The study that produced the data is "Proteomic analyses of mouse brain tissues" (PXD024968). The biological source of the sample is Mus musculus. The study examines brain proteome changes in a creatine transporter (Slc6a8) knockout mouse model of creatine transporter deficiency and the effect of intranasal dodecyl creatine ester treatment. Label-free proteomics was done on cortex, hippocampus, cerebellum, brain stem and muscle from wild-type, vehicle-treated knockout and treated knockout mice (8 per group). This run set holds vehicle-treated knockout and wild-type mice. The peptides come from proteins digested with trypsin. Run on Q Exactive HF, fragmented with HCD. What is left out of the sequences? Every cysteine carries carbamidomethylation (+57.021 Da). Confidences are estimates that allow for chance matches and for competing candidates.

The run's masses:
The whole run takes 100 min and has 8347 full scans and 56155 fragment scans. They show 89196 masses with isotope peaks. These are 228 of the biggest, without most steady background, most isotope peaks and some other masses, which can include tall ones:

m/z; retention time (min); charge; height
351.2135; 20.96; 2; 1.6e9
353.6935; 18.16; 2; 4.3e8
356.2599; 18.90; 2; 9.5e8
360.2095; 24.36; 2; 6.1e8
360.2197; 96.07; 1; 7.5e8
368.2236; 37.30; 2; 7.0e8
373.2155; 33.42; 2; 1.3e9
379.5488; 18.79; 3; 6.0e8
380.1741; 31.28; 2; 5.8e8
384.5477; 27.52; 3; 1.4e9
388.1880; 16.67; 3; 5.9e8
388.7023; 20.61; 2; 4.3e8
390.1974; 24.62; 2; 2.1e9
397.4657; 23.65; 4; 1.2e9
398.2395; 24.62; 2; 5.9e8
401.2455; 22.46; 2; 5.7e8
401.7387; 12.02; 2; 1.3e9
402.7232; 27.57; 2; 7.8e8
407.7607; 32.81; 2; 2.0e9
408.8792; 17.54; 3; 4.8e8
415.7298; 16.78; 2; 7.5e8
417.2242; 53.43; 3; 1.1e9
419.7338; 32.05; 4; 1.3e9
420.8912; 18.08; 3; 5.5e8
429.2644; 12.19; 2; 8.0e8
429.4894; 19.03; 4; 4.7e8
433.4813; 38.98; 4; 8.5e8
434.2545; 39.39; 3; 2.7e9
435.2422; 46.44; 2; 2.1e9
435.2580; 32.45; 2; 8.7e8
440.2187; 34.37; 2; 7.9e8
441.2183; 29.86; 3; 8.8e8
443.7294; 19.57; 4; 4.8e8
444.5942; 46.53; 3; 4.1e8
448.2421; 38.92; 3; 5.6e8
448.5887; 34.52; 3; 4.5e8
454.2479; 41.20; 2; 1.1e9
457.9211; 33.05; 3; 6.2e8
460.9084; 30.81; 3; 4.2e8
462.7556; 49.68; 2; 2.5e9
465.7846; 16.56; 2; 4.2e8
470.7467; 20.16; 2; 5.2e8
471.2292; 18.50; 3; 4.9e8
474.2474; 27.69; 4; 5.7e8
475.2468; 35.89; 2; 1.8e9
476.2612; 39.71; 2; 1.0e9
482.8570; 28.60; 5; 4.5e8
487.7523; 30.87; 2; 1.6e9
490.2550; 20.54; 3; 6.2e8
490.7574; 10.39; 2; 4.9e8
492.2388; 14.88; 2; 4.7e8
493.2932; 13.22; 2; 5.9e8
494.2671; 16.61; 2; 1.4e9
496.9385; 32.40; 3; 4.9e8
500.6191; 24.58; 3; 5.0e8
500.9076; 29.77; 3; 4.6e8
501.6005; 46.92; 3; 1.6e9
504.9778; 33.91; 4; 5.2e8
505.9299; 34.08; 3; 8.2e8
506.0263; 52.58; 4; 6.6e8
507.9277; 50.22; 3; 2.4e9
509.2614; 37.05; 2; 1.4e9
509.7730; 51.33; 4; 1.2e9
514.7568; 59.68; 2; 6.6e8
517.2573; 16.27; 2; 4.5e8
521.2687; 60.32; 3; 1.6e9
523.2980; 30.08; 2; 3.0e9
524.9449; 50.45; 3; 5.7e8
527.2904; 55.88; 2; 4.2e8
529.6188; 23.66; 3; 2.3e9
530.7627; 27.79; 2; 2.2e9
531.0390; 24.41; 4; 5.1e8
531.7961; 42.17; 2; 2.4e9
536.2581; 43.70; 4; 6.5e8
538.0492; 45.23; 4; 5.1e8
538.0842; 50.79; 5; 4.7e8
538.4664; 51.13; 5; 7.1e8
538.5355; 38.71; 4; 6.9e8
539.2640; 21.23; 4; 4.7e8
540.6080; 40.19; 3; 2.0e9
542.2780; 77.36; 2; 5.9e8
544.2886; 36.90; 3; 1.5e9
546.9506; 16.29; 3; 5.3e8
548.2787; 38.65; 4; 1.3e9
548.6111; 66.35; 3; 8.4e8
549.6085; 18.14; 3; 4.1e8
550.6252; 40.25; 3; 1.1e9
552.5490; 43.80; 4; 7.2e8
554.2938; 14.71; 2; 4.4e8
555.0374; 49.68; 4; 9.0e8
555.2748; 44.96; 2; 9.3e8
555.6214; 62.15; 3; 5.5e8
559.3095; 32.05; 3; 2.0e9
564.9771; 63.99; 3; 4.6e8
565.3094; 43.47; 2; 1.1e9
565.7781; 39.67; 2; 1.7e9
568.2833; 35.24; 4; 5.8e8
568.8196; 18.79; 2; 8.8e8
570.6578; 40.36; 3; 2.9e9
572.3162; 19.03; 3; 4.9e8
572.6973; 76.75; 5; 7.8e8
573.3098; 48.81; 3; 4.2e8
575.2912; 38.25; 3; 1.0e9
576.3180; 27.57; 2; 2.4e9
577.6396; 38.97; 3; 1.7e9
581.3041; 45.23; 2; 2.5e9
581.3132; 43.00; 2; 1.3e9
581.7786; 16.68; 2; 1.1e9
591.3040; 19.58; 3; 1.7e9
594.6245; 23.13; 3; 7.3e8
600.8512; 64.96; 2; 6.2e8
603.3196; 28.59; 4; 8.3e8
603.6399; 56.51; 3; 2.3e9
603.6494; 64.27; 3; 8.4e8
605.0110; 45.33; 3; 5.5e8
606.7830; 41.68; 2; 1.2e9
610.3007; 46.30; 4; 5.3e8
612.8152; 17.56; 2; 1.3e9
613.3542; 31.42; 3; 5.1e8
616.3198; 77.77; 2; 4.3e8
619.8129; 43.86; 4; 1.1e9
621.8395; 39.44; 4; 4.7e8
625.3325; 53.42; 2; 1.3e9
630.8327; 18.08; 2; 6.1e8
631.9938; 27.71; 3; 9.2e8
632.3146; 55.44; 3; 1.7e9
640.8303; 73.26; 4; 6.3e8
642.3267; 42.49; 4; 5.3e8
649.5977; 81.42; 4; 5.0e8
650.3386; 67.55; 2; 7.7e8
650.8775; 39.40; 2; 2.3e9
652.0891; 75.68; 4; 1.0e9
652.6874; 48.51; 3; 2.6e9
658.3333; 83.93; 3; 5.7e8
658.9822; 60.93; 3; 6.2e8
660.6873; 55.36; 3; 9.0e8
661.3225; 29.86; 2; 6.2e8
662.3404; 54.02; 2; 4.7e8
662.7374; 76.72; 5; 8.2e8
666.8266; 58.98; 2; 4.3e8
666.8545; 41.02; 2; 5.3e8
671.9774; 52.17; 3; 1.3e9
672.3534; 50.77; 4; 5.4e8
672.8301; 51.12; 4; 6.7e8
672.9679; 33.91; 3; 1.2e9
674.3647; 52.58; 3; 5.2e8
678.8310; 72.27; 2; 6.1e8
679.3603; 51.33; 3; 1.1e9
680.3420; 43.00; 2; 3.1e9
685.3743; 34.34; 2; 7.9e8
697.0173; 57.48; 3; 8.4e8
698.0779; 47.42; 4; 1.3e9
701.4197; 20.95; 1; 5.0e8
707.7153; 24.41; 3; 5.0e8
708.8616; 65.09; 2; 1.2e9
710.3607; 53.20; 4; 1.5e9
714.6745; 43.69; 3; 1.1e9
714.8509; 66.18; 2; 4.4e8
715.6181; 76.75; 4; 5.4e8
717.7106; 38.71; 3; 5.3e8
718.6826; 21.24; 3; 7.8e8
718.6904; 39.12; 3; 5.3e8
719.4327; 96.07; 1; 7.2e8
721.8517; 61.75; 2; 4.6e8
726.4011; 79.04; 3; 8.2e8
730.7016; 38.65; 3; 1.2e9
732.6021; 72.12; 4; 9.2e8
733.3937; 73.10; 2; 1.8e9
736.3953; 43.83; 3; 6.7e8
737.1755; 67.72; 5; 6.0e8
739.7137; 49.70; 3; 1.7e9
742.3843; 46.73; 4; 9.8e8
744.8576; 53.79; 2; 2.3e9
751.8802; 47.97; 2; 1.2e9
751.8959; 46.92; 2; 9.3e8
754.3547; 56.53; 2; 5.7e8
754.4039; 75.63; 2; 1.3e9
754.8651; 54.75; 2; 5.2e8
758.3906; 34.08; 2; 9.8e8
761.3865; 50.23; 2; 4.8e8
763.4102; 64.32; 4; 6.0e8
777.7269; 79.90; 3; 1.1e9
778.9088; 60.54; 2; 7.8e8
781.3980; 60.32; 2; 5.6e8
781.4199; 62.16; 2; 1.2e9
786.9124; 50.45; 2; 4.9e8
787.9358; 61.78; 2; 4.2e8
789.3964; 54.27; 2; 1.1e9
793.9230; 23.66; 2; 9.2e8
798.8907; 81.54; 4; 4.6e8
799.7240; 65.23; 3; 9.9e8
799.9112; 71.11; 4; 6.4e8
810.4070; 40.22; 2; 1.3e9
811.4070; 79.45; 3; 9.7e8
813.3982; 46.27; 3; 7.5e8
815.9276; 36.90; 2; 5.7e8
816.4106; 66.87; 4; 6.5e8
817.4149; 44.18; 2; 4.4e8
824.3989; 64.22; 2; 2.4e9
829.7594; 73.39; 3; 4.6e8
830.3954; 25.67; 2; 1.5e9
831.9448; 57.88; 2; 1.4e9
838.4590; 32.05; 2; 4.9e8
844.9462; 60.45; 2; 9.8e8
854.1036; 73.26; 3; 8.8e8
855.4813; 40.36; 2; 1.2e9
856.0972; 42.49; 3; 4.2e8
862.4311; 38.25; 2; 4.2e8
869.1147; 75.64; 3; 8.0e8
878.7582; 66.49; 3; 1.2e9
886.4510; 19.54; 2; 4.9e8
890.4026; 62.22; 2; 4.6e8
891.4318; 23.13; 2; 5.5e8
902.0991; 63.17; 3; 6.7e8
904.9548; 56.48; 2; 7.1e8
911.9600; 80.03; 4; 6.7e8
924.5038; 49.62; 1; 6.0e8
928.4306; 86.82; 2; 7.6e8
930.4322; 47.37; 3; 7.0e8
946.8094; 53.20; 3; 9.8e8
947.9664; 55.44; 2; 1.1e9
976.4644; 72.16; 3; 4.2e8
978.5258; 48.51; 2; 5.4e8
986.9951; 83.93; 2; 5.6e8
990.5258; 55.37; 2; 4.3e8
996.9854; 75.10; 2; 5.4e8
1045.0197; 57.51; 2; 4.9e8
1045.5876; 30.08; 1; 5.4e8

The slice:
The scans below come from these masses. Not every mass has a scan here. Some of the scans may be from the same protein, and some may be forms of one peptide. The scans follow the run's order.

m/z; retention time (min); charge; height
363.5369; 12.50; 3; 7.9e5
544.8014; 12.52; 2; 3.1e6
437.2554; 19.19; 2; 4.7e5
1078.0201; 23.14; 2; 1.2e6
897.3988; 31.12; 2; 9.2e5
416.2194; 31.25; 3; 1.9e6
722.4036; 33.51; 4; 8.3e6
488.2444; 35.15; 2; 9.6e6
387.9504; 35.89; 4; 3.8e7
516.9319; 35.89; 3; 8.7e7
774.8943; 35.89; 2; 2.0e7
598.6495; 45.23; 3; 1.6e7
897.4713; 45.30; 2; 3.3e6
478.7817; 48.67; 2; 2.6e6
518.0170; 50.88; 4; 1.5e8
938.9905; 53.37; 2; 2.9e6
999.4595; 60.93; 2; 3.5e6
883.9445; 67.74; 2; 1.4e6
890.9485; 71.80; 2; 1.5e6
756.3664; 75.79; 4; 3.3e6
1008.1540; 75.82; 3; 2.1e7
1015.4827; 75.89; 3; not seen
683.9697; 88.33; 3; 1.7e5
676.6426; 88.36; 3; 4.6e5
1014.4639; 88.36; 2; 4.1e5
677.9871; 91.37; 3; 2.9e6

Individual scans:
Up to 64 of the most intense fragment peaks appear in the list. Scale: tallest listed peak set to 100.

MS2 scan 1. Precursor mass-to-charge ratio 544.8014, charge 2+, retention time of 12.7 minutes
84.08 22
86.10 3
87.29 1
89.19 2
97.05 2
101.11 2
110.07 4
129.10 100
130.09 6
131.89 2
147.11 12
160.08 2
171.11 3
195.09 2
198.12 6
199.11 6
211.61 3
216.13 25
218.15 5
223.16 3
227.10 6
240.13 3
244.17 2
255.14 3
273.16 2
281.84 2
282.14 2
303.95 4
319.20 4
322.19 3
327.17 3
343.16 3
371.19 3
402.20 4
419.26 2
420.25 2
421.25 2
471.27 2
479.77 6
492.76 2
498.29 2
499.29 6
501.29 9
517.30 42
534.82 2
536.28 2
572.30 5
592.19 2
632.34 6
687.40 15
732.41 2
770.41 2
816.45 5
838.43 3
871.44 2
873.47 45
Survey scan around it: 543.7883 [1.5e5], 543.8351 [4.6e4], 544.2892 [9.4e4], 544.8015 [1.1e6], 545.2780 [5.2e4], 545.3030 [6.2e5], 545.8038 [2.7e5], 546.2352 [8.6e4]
Peptide: SKGEGIPTTAK
Confidence: 99%
Source protein: Voltage-dependent L-type calcium channel subunit alpha-1S (Cacna1s, Q02789)
Matched peaks: 84.08 K-NH3 immonium | 86.10 L/I immonium | 101.11 K immonium | 129.10 y(1)-H2O | 130.09 y(1)-NH3 | 147.11 y(1) | 171.11 internal GI | 198.12 b(2)-H2O | 199.11 b(2)-NH3 | 216.13 b(2) | 218.15 y(2) | 255.14 b(3)-H2O | 273.16 b(3) | 319.20 y(3) | 371.19 internal PTTA | 402.20 b(4) | 499.29 y(5)-H2O | 501.29 y(10)²⁺ | 517.30 y(5) | 536.28 prec-NH3²⁺ | 572.30 b(6) | 687.40 y(7) | 770.41 b(8) | 816.45 y(8) | 873.47 y(9)

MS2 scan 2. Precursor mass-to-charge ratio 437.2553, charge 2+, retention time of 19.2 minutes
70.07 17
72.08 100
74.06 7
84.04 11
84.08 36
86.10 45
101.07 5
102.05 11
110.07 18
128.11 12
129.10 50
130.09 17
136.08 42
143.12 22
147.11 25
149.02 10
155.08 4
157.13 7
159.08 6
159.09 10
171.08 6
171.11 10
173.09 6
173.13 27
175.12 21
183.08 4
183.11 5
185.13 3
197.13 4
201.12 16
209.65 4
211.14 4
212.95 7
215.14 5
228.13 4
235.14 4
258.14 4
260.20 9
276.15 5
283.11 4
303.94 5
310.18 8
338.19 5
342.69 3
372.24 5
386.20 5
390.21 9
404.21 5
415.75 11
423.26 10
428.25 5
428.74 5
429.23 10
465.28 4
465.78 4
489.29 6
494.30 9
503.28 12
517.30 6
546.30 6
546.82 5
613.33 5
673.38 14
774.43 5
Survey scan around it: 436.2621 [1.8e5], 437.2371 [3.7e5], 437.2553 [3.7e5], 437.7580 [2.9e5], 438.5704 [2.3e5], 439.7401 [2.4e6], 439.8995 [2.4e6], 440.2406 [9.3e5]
Peptide: VTGIVQEK
Confidence: 99%
Source protein: E3 ubiquitin-protein ligase RNF123 (Rnf123, Q5XPI3)
Matched peaks: 72.08 V immonium | 74.06 T immonium | 84.04 E-H2O immonium | 84.08 K-NH3 immonium | 86.10 L/I immonium | 101.07 Q immonium | 102.05 E immonium | 129.10 y(1)-H2O | 130.09 y(1)-NH3 | 147.11 y(1) | 173.13 a(2) | 183.11 b(2)-H2O | 201.12 b(2) | 258.14 b(3) | 276.15 y(2) | 386.20 y(3)-H2O | 404.21 y(3) | 428.25 prec-H2O²⁺ | 428.74 prec-NH3²⁺ | 503.28 y(4) | 673.38 y(6) | 774.43 y(7)

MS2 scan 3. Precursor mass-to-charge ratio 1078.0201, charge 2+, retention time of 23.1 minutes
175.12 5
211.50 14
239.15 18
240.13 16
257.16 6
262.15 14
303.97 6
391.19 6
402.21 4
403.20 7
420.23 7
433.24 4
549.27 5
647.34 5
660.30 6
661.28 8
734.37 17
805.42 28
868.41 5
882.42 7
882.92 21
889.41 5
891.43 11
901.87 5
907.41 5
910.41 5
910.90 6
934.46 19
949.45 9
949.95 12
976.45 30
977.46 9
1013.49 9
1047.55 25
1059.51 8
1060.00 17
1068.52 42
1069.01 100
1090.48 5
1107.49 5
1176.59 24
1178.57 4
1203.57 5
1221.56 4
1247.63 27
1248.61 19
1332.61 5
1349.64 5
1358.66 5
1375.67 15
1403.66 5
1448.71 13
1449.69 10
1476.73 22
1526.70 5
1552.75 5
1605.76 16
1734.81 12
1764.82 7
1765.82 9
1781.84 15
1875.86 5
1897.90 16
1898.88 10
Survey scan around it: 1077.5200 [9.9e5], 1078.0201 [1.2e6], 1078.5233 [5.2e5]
Peptide: QKYEETQAELEASQKESR via the M+1 peak
Confidence: 90%
Source protein: Myosin-4 (Myh4, Q5SX39)
Matched peaks: 175.12 y(1) | 239.15 b(2)-H2O | 240.13 b(2)-NH3 | 257.16 b(2) | 262.15 y(2) | 391.19 y(3) | 402.21 b(3)-H2O | 403.20 b(3)-NH3 | 420.23 b(3) | 549.27 b(4) | 647.34 y(5) | 660.30 b(5)-H2O | 661.28 b(5)-NH3 | 734.37 y(6) | 805.42 y(7) | 882.42 b(15)²⁺ | 882.92 b(15)²⁺+i | 889.41 b(7)-H2O | 907.41 b(7) | 934.46 y(8) | 949.45 y(16)²⁺ | 949.95 y(16)²⁺+i | 1013.49 y(17)²⁺ | 1047.55 y(9) | 1068.52 prec-H2O²⁺ | 1069.01 prec-NH3²⁺ | 1090.48 b(9)-NH3 | 1107.49 b(9) | 1176.59 y(10) | 1203.57 b(10)-NH3 | 1247.63 y(11) | 1332.61 b(11)-NH3 | 1349.64 b(11) | 1358.66 y(12)-NH3 | 1375.67 y(12) | 1403.66 b(12)-NH3 | 1476.73 y(13) | 1605.76 y(14) | 1734.81 y(15) | 1875.86 b(16)-NH3 | 1897.90 y(16)

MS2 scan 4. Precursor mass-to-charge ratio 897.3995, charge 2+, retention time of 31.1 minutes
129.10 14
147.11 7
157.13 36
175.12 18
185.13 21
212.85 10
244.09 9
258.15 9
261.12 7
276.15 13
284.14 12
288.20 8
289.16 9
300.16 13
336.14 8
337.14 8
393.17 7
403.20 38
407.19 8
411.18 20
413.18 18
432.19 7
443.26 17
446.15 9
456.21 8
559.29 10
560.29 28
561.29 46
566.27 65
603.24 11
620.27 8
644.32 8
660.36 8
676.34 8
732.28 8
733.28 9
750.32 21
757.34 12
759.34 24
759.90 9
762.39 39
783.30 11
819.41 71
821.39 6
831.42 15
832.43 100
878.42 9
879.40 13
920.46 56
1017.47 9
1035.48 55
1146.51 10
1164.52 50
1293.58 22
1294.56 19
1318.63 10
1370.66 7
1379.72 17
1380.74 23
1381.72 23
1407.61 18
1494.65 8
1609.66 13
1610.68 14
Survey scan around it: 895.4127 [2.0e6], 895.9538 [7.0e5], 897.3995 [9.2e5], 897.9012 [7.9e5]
Peptide: AIDSNEEDTGPVYNNR
Confidence: 99%
Source protein: Voltage-dependent L-type calcium channel subunit alpha-1S (Cacna1s, Q02789)
Matched peaks: 157.13 a(2) | 175.12 y(1) | 185.13 b(2) | 244.09 internal NE | 289.16 y(2) | 300.16 b(3) | 403.20 y(3) | 446.15 internal DSNE | 566.27 y(4) | 762.39 y(6) | 819.41 y(7) | 920.46 y(8) | 1017.47 y(9)-H2O | 1035.48 y(9) | 1146.51 y(10)-H2O | 1164.52 y(10) | 1293.58 y(11) | 1407.61 y(12) | 1494.65 y(13) | 1609.66 y(14)

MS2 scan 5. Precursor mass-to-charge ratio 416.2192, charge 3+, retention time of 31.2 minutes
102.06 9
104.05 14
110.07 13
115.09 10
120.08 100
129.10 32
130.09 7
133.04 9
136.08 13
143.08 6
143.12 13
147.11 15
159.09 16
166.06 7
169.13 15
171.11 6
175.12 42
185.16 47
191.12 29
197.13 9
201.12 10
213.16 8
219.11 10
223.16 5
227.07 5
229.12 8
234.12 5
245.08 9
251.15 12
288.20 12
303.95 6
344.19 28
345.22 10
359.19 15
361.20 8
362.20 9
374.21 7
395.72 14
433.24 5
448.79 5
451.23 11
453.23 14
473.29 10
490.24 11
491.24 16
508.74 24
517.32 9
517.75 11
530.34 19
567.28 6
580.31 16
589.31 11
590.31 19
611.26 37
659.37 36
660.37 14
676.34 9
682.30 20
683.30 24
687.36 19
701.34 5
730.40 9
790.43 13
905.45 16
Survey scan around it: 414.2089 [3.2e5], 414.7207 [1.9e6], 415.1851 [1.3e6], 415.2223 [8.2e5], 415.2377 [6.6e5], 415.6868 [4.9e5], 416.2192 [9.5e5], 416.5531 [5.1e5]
Peptide: LVEDMENKIR
Confidence: 99%
Source protein: F-actin-capping protein subunit beta (Capzb, P47757)
Matched peaks: 102.06 E immonium | 104.05 M immonium | 175.12 y(1) | 185.16 a(2) | 213.16 b(2) | 288.20 y(2) | 395.72 y(6)²⁺ | 453.23 y(7)²⁺ | 508.74 y(8)-H2O²⁺ | 517.75 y(8)²⁺ | 530.34 y(4) | 567.28 y(9)²⁺ | 659.37 y(5) | 790.43 y(6) | 905.45 y(7)

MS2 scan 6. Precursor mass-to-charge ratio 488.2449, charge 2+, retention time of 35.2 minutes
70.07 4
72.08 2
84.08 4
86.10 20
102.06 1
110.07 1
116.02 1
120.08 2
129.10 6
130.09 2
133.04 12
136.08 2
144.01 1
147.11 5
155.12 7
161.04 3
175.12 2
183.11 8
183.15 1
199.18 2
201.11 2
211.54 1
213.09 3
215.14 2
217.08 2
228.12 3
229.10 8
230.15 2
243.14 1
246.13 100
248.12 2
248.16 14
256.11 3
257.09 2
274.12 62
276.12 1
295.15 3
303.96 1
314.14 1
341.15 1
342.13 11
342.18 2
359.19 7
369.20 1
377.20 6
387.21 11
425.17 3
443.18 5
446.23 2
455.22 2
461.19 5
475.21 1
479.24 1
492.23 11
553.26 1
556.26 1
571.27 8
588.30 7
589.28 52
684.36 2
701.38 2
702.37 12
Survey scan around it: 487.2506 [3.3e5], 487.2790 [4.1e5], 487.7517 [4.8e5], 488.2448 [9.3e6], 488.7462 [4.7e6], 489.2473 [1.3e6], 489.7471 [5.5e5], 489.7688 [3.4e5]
Peptide: SWIPWMR
Confidence: 70%
Next best: anything else, probability 30%
Source protein: Filamin-A-interacting protein 1 (Filip1, Q9CS72), if the peptide is right
Matched peaks: 70.07 P immonium | 86.10 L/I immonium | 175.12 y(1) | 246.13 a(2) | 256.11 b(2)-H2O | 274.12 b(2) | 295.15 y(4)²⁺ | 369.20 b(3)-H2O | 387.21 b(3) | 475.21 y(3)-NH3 | 479.24 prec-H2O²⁺ | 492.23 y(3) | 571.27 y(4)-H2O | 589.28 y(4) | 702.37 y(5)

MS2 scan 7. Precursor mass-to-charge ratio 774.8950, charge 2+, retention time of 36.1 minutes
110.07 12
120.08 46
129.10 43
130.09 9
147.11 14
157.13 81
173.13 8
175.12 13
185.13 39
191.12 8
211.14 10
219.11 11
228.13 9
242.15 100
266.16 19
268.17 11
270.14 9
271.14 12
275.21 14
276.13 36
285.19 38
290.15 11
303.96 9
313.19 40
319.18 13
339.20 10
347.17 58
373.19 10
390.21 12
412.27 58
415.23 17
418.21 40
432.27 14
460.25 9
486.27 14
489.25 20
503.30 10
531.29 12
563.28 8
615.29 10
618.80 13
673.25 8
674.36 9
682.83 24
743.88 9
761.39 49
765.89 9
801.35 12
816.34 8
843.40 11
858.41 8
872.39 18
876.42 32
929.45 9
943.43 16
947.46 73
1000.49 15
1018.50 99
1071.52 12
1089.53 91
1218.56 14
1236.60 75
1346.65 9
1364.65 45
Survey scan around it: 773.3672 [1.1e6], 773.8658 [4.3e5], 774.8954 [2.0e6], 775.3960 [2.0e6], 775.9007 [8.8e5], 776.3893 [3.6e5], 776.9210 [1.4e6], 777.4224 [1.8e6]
Peptide: AIGAFAAADSFDHKK
Confidence: 99%
Source protein: Parvalbumin alpha (Pvalb, P32848)
Matched peaks: 110.07 H immonium | 120.08 F immonium | 129.10 y(1)-H2O | 130.09 y(1)-NH3 | 147.11 y(1) | 157.13 a(2) | 185.13 b(2) | 191.12 internal AF-CO | 219.11 internal AF | 242.15 b(3) | 266.16 internal HK | 275.21 y(2) | 276.13 internal GAF | 285.19 a(4) | 290.15 internal AFA | 313.19 b(4) | 347.17 internal GAFA | 412.27 y(3) | 460.25 b(5) | 503.30 a(6) | 531.29 b(6) | 618.80 y(11)²⁺ | 674.36 y(5) | 682.83 y(13)²⁺ | 761.39 y(6) | 765.89 prec-H2O²⁺ | 858.41 y(7)-H2O | 876.42 y(7) | 929.45 y(8)-H2O | 947.46 y(8) | 1000.49 y(9)-H2O | 1018.50 y(9) | 1071.52 y(10)-H2O | 1089.53 y(10) | 1236.60 y(11) | 1346.65 y(13)-H2O | 1364.65 y(13)

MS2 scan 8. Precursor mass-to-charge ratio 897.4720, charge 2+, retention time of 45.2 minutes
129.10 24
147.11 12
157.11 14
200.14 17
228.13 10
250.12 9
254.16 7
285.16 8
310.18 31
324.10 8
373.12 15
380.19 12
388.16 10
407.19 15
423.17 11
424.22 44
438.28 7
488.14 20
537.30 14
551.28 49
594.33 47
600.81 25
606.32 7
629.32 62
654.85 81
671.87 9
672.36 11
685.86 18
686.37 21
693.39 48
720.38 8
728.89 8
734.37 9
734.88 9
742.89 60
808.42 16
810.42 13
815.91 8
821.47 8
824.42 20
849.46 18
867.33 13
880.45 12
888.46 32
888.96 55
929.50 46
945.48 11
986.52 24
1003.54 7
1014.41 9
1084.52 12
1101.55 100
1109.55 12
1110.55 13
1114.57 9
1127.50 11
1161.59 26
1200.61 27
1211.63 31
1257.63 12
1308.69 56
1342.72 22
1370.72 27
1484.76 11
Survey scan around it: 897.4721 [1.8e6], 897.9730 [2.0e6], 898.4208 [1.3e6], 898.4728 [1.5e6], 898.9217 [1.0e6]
Peptide: RPAIFTYHDVGLNYK
Confidence: 99%
Source protein: Protein NDRG2 (Ndrg2, Q9QYG0)
Matched peaks: 129.10 y(1)-H2O | 147.11 y(1) | 200.14 internal LN-CO | 228.13 internal LN | 254.16 b(2) | 285.16 internal GLN | 310.18 y(2) | 407.19 y(3)-NH3 | 424.22 y(3) | 438.28 b(4) | 537.30 y(4) | 551.28 b(9)²⁺ | 594.33 y(5) | 600.81 b(10)²⁺ | 629.32 b(11)²⁺ | 685.86 b(12)²⁺ | 693.39 y(6) | 734.37 b(13)-NH3²⁺ | 734.88 b(13)-NH3²⁺+i | 742.89 b(13)²⁺ | 808.42 y(7) | 815.91 b(14)-NH3²⁺ | 821.47 a(7) | 824.42 b(14)²⁺ | 849.46 b(7) | 888.46 prec-H2O²⁺ | 888.96 prec-NH3²⁺ | 945.48 y(8) | 986.52 b(8) | 1084.52 b(9)-NH3 | 1101.55 b(9) | 1200.61 b(10) | 1257.63 b(11) | 1342.72 a(12) | 1370.72 b(12) | 1484.76 b(13)

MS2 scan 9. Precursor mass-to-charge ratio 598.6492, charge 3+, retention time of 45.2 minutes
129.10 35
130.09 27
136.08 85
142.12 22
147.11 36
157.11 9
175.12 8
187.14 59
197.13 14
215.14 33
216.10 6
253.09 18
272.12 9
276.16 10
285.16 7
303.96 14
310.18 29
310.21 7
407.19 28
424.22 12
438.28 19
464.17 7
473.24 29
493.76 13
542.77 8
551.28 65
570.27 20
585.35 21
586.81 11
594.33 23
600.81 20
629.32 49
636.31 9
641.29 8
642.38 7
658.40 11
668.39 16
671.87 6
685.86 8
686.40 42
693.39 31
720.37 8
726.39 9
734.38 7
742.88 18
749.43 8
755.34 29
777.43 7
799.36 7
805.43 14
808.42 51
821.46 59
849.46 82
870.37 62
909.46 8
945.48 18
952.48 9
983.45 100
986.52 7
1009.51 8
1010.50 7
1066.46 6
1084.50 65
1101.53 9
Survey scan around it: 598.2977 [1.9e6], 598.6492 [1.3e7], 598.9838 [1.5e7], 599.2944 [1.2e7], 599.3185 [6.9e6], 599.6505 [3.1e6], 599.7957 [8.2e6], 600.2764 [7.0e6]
The same neutral mass as scan 8, in a different charge state and at about the same time. Shared peaks include that scan's b(13)²⁺, y(1), y(2), y(3), y(5), y(6), y(7) and y(8).
Peptide: RPAIFTYHDVGLNYK
Confidence: 99%
Source protein: Protein NDRG2 (Ndrg2, Q9QYG0)
Matched peaks: 129.10 y(1)-H2O | 130.09 y(1)-NH3 | 136.08 Y immonium | 147.11 y(1) | 253.09 internal HD | 272.12 internal DVG | 285.16 internal GLN | 310.18 y(2) | 407.19 y(3)-NH3 | 424.22 y(3) | 438.28 b(4) | 473.24 y(8)²⁺ | 493.76 b(8)²⁺ | 542.77 b(9)-NH3²⁺ | 551.28 b(9)²⁺ | 585.35 b(5) | 594.33 y(5) | 600.81 b(10)²⁺ | 629.32 b(11)²⁺ | 658.40 a(6) | 668.39 b(6)-H2O | 685.86 b(12)²⁺ | 686.40 b(6) | 693.39 y(6) | 734.38 b(13)-NH3²⁺ | 742.88 b(13)²⁺ | 808.42 y(7) | 821.46 a(7) | 849.46 b(7) | 945.48 y(8) | 986.52 b(8)

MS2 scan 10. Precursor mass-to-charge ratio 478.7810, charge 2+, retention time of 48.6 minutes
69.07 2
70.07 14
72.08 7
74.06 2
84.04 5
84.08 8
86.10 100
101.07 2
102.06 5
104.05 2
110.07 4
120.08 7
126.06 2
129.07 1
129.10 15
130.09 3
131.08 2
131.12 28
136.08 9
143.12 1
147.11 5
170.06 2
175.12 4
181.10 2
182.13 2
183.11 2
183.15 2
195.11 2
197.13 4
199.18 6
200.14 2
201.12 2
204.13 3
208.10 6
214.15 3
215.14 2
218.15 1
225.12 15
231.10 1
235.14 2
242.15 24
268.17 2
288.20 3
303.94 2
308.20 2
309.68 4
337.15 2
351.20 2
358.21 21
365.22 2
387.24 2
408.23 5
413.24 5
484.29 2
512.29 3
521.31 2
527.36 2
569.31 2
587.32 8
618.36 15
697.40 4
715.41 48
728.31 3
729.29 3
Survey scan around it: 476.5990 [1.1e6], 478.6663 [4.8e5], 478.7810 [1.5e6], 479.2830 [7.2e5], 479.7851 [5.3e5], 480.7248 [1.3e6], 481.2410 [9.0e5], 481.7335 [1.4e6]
Peptide: IQPPLGFGK
Confidence: 99%
Source protein: Voltage-dependent L-type calcium channel subunit alpha-1S (Cacna1s, Q02789) (or a close relative)
Matched peaks: 70.07 P immonium | 84.04 Q-NH3 immonium | 84.08 K-NH3 immonium | 86.10 L/I immonium | 101.07 Q immonium | 120.08 F immonium | 129.10 y(1)-H2O | 130.09 y(1)-NH3 | 147.11 y(1) | 195.11 internal PP | 204.13 y(2) | 214.15 a(2) | 225.12 b(2)-NH3 | 242.15 b(2) | 268.17 internal PLG | 308.20 internal PPL | 309.68 y(6)²⁺ | 351.20 y(3) | 358.21 y(7)²⁺ | 365.22 internal PPLG | 408.23 y(4) | 512.29 internal PPLGF | 521.31 y(5) | 569.31 internal PPLGFG | 618.36 y(6) | 715.41 y(7)

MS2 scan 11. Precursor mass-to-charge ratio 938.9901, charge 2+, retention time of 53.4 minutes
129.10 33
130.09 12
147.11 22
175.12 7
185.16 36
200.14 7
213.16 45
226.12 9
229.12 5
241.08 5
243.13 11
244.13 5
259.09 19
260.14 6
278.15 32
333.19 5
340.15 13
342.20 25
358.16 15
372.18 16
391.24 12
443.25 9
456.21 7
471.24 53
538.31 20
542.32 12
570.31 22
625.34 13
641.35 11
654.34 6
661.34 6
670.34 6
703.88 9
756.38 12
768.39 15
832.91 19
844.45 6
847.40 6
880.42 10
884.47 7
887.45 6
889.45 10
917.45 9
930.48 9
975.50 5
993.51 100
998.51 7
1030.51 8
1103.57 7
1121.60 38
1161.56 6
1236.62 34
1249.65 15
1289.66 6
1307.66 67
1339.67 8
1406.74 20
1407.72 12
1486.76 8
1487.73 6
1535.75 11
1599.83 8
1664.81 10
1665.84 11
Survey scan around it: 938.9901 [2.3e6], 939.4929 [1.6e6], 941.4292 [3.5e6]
Peptide: VLEEVADKPQTEFLMK
Confidence: 99%
Source protein: Tripartite motif-containing protein 72 (Trim72, Q1XH17)
Matched peaks: 129.10 y(1)-H2O | 130.09 y(1)-NH3 | 147.11 y(1) | 185.16 a(2) | 213.16 b(2) | 226.12 internal PQ | 229.12 internal EV | 241.08 internal EE-H2O | 243.13 internal LE | 244.13 internal DK | 259.09 internal EE | 260.14 y(2)-H2O | 278.15 y(2) | 340.15 internal EEV-H2O | 342.20 b(3) | 358.16 internal EEV | 372.18 internal LEE | 391.24 y(3) | 443.25 a(4) | 456.21 internal PQTE | 471.24 b(4) | 538.31 y(4) | 542.32 a(5) | 570.31 b(5) | 641.35 b(6) | 654.34 y(11)²⁺ | 661.34 b(12)-H2O²⁺ | 670.34 b(12)²⁺ | 703.88 y(12)²⁺ | 756.38 b(7) | 768.39 y(6) | 832.91 y(14)²⁺ | 884.47 b(8) | 889.45 y(15)²⁺ | 930.48 prec-NH3²⁺ | 975.50 y(8)-H2O | 993.51 y(8) | 1121.60 y(9) | 1236.62 y(10) | 1289.66 y(11)-H2O | 1307.66 y(11) | 1339.67 b(12) | 1406.74 y(12) | 1599.83 b(14) | 1664.81 y(14)

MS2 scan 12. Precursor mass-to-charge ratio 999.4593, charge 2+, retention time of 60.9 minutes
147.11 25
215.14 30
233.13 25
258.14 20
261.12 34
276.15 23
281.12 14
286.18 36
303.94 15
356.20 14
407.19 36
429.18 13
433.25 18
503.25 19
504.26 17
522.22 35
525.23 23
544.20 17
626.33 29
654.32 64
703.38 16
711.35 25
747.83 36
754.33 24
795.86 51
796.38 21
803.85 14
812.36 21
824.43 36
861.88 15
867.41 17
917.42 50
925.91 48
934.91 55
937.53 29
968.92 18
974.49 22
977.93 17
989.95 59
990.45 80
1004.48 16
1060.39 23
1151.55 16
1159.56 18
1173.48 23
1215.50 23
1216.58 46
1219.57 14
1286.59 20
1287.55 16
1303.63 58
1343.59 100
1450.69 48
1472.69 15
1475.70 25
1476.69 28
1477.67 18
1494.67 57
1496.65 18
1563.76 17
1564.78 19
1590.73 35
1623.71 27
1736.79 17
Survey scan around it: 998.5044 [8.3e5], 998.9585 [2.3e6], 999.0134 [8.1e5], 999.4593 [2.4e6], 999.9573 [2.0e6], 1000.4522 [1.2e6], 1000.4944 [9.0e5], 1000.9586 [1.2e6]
Peptide: MSSEM(+15.99)LPASIESTNVEEK
Confidence: 20%
Next best: VKDHEDYNTELQEVEK plus a sodium ion in place of a proton (+21.982 Da), site not determined, probability 20%; anything else, probability 60%
More than one peptide fits the precursor and some of the fragments.
Matched peaks under the best match: 147.11 y(1) | 258.14 y(2)-H2O | 276.15 y(2) | 504.26 y(4) | 917.42 y(8)-H2O | 990.45 prec-H2O²⁺ | 1303.63 y(12) | 1494.67 b(14) | 1563.76 y(14)

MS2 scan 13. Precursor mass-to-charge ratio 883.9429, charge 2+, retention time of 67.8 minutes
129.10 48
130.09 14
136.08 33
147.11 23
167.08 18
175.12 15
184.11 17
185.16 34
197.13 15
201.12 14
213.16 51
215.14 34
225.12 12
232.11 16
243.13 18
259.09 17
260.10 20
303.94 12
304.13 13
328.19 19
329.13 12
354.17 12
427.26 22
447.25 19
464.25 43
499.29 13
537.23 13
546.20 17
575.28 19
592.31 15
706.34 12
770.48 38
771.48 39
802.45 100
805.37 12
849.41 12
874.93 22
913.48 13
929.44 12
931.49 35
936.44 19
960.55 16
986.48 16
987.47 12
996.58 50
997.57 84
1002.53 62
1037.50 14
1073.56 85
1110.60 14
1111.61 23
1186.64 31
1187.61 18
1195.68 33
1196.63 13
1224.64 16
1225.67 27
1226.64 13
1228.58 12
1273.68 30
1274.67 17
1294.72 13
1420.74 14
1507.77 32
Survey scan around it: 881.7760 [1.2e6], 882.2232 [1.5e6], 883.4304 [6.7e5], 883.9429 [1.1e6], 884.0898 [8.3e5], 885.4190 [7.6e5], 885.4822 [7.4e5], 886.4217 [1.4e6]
Peptide: QMSFSLAAEPIQGPYK
Confidence: 98%
Source protein: Murinoglobulin-1 (Mug1, P28665) (or a close relative)
Matched peaks: 129.10 y(1)-H2O | 130.09 y(1)-NH3 | 136.08 Y immonium | 147.11 y(1) | 232.11 a(2) | 260.10 b(2) | 329.13 b(3)-H2O | 464.25 y(4) | 575.28 y(5)-NH3 | 592.31 y(5) | 802.45 y(7) | 874.93 prec-H2O²⁺ | 913.48 y(8)-H2O | 931.49 y(8) | 1002.53 y(9) | 1073.56 y(10) | 1186.64 y(11) | 1273.68 y(12) | 1420.74 y(13) | 1507.77 y(14)

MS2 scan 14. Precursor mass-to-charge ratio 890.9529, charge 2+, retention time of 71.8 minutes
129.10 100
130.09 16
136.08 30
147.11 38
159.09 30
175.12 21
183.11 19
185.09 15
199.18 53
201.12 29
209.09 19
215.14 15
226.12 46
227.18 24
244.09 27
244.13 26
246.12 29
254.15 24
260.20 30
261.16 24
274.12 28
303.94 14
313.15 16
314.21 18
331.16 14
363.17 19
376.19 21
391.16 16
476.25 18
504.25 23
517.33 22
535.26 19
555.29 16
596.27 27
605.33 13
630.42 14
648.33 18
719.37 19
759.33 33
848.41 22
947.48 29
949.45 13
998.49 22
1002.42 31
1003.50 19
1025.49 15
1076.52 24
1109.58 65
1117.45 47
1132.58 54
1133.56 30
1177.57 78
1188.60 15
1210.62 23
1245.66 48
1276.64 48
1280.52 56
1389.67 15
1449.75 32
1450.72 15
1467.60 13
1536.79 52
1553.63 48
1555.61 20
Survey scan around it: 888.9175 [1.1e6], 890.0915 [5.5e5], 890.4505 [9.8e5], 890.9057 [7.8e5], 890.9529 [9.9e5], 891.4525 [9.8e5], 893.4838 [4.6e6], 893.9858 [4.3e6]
Peptide: DKSGFIEEDELGSILK via the M+1 peak
Confidence: 99%
Source protein: Parvalbumin alpha (Pvalb, P32848)
Matched peaks: 129.10 y(1)-H2O | 130.09 y(1)-NH3 | 147.11 y(1) | 226.12 b(2)-H2O | 244.13 b(2) | 260.20 y(2) | 313.15 b(3)-H2O | 314.21 internal SIL | 331.16 b(3) | 517.33 y(5) | 535.26 b(5) | 630.42 y(6) | 648.33 b(6) | 1132.58 y(10) | 1245.66 y(11) | 1449.75 y(13) | 1536.79 y(14)

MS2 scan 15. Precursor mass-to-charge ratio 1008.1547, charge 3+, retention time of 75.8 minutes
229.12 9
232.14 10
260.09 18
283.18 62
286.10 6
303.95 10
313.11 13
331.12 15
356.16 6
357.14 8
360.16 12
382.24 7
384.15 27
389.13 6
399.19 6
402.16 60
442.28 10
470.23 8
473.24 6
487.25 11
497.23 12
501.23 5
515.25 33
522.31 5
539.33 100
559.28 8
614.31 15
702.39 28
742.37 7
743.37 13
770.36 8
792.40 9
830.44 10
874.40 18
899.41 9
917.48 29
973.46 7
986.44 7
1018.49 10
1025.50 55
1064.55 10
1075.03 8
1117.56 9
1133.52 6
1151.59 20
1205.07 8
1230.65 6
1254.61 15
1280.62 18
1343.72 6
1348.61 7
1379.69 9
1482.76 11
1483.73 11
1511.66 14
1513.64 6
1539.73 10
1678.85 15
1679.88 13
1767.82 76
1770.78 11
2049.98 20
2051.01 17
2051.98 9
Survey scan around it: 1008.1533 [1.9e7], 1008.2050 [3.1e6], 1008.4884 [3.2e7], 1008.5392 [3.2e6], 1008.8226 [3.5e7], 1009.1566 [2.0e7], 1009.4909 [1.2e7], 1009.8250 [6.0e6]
Peptide: SGDAAIVEMVPGKPMCVESFSQYPPLGR
Confidence: 99%
Source protein: Elongation factor 1-alpha 2 (Eef1a2, P62631)
Matched peaks: 229.12 internal VE | 232.14 y(2) | 260.09 b(3) | 283.18 internal PGK | 313.11 b(4)-H2O | 331.12 b(4) | 360.16 internal VEM | 382.24 internal VPGK | 384.15 b(5)-H2O | 389.13 internal PMC | 402.16 b(5) | 442.28 y(4) | 473.24 internal IVEM | 487.25 a(6) | 497.23 b(6)-H2O | 515.25 b(6) | 522.31 y(5)-NH3 | 539.33 y(5) | 614.31 b(7) | 702.39 y(6) | 742.37 b(15)²⁺ | 743.37 b(8) | 770.36 y(13)²⁺ | 830.44 y(7) | 874.40 b(9) | 917.48 y(8) | 973.46 b(10) | 1025.50 y(18)²⁺ | 1064.55 y(9) | 1075.03 y(19)²⁺ | 1151.59 y(10) | 1205.07 y(21)²⁺ | 1254.61 y(22)²⁺ | 1280.62 y(11) | 1379.69 y(12) | 1483.73 b(15) | 1539.73 y(13) | 1767.82 y(15) | 2049.98 y(18)

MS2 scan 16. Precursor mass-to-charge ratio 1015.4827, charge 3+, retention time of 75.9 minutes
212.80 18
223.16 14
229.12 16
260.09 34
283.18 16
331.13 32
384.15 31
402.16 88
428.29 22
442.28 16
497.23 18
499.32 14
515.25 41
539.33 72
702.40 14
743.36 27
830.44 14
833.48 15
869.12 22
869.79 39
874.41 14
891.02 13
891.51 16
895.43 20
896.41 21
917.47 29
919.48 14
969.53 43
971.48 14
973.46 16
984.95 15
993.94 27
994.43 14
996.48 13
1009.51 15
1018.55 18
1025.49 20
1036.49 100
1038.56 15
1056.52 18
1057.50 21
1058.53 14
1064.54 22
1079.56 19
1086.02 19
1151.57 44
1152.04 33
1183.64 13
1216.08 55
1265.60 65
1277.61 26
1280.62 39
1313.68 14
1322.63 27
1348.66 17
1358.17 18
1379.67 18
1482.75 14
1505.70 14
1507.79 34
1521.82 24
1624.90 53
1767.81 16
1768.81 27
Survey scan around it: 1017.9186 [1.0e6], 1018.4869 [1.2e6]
Peptide: unidentified

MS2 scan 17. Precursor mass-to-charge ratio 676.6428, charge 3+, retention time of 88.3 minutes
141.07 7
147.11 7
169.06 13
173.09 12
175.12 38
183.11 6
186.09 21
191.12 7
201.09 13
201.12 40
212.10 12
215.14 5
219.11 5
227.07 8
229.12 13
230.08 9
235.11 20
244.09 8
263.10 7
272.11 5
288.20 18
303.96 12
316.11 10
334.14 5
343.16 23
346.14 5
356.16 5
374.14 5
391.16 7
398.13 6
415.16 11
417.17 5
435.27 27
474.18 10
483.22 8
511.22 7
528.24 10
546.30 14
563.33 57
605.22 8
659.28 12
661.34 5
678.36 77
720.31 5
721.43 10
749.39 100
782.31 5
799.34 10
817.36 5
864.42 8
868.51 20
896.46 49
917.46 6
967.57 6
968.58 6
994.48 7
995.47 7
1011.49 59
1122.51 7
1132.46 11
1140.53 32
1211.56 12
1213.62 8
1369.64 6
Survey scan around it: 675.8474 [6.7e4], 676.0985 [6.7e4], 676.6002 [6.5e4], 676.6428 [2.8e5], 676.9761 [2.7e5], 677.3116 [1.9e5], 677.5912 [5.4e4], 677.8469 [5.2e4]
Peptide: GQNDLMGTAEDFADQFLR
Confidence: 99%
Source protein: Surfeit locus protein 4 (Surf4, Q64310)
Matched peaks: 169.06 b(2)-NH3 | 173.09 internal TA | 175.12 y(1) | 186.09 b(2) | 191.12 internal FA-CO | 201.09 internal AE | 201.12 internal DL-CO | 219.11 internal FA | 229.12 internal DL | 230.08 internal ND | 235.11 internal DF-CO | 244.09 internal DQ | 263.10 internal DF | 288.20 y(2) | 316.11 internal AED | 334.14 internal DFA | 343.16 internal NDL | 391.16 internal DQF | 398.13 b(4)-NH3 | 415.16 b(4) | 435.27 y(3) | 511.22 b(5)-NH3 | 528.24 b(5) | 546.30 y(4)-NH3 | 563.33 y(4) | 659.28 b(6) | 661.34 y(5)-NH3 | 678.36 y(5) | 749.39 y(6) | 799.34 b(8)-H2O | 817.36 b(8) | 896.46 y(7) | 1011.49 y(8) | 1132.46 b(11) | 1140.53 y(9) | 1211.56 y(10) | 1369.64 y(12)

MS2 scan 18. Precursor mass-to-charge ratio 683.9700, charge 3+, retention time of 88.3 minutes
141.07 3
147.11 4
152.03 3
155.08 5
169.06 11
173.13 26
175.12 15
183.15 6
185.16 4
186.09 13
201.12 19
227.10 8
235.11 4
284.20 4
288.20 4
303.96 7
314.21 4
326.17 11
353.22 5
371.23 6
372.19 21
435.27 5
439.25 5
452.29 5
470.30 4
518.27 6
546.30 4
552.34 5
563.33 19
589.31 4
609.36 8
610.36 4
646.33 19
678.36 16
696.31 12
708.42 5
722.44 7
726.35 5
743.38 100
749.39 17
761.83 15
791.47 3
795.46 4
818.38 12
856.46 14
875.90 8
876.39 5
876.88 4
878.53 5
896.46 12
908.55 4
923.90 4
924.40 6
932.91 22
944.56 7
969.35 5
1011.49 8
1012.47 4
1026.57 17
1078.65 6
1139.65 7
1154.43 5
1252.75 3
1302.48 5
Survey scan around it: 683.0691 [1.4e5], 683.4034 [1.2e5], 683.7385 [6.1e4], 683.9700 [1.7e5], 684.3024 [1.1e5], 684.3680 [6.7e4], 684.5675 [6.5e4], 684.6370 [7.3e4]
Relative to scan 17, this peptide measures about 21.98 Da heavier. Recurring here: that scan's y(1), y(2), y(3), y(4), y(5), y(6), y(7) and y(8). Shifted by that mass: that scan's b(11) to 1154.43.
Peptide: GQNDLMGTAEDFADQFLR plus a sodium ion in place of a proton (+21.982 Da), site not determined
Confidence: 90%
Source protein: Surfeit locus protein 4 (Surf4, Q64310)
Matched peaks: 169.06 b(2)-NH3 | 175.12 y(1) | 186.09 b(2) | 288.20 y(2) | 435.27 y(3) | 546.30 y(4)-NH3 | 563.33 y(4) | 678.36 y(5) | 696.31 y(12)²⁺ | 749.39 y(6) | 761.83 y(13)²⁺ | 818.38 y(14)²⁺ | 875.90 y(15)²⁺ | 896.46 y(7) | 923.90 y(16)-H2O²⁺ | 924.40 y(16)-NH3²⁺ | 932.91 y(16)²⁺ | 1011.49 y(8) | 1154.43 b(11)

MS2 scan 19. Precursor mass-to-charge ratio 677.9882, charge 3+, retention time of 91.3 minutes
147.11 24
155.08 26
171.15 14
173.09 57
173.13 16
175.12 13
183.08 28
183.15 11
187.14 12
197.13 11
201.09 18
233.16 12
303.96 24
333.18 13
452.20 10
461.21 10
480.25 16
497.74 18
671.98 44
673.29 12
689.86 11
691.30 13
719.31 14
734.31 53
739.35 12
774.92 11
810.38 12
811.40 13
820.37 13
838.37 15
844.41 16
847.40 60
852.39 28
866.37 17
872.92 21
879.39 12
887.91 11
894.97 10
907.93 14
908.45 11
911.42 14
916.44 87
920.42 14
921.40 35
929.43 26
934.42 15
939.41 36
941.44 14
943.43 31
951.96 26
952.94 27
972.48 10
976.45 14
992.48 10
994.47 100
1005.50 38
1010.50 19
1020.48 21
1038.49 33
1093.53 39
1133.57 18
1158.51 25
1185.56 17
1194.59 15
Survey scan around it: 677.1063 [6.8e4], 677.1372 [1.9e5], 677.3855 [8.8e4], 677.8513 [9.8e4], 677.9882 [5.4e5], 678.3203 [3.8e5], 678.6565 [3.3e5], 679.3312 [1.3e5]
Peptide: no reliable match

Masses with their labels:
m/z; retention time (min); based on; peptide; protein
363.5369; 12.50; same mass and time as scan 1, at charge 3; SKGEGIPTTAK; Cacna1s
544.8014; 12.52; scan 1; SKGEGIPTTAK; Cacna1s
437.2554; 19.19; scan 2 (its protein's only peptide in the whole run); VTGIVQEK; Rnf123 (rests on one peptide)
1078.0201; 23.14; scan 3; QKYEETQAELEASQKESR via the M+1 peak; Myh4
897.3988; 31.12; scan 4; AIDSNEEDTGPVYNNR; Cacna1s
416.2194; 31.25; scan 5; LVEDMENKIR; Capzb
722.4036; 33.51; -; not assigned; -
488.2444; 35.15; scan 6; SWIPWMR (uncertain); Filip1, if the peptide is right
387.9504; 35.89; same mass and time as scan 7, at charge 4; AIGAFAAADSFDHKK; Pvalb
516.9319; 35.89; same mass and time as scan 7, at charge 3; AIGAFAAADSFDHKK; Pvalb
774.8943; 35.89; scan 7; AIGAFAAADSFDHKK; Pvalb
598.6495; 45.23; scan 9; RPAIFTYHDVGLNYK; Ndrg2
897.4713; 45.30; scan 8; RPAIFTYHDVGLNYK; Ndrg2
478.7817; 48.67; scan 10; IQPPLGFGK; Cacna1s (or a close relative)
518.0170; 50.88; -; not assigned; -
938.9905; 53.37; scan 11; VLEEVADKPQTEFLMK; Trim72
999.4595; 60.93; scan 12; MSSEM(+15.99)LPASIESTNVEEK (only a guess); -
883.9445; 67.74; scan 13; QMSFSLAAEPIQGPYK; Mug1 (or a close relative)
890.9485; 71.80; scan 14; DKSGFIEEDELGSILK via the M+1 peak; Pvalb
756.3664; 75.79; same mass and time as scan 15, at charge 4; SGDAAIVEMVPGKPMCVESFSQYPPLGR; Eef1a2
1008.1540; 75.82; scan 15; SGDAAIVEMVPGKPMCVESFSQYPPLGR; Eef1a2
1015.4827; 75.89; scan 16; not assigned; -
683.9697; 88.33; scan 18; GQNDLMGTAEDFADQFLR with a sodium ion in place of a proton (+21.982 Da) (unlocalised); Surf4
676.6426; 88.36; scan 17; GQNDLMGTAEDFADQFLR; Surf4
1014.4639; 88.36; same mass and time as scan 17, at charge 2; GQNDLMGTAEDFADQFLR; Surf4
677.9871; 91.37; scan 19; not assigned; -

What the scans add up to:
- Scans 1, 4 and 10: 3 peptides of Voltage-dependent L-type calcium channel subunit alpha-1S (Cacna1s, Q02789). These scans cover residues 709-719, 1023-1038 and 1429-1437 of its 1852 residues. 1 of the peptides could also come from a close relative.
- Scans 7 and 14: 2 peptides of Parvalbumin alpha (Pvalb, P32848). These scans cover residues 15-29 and 54-69 of its 110 residues.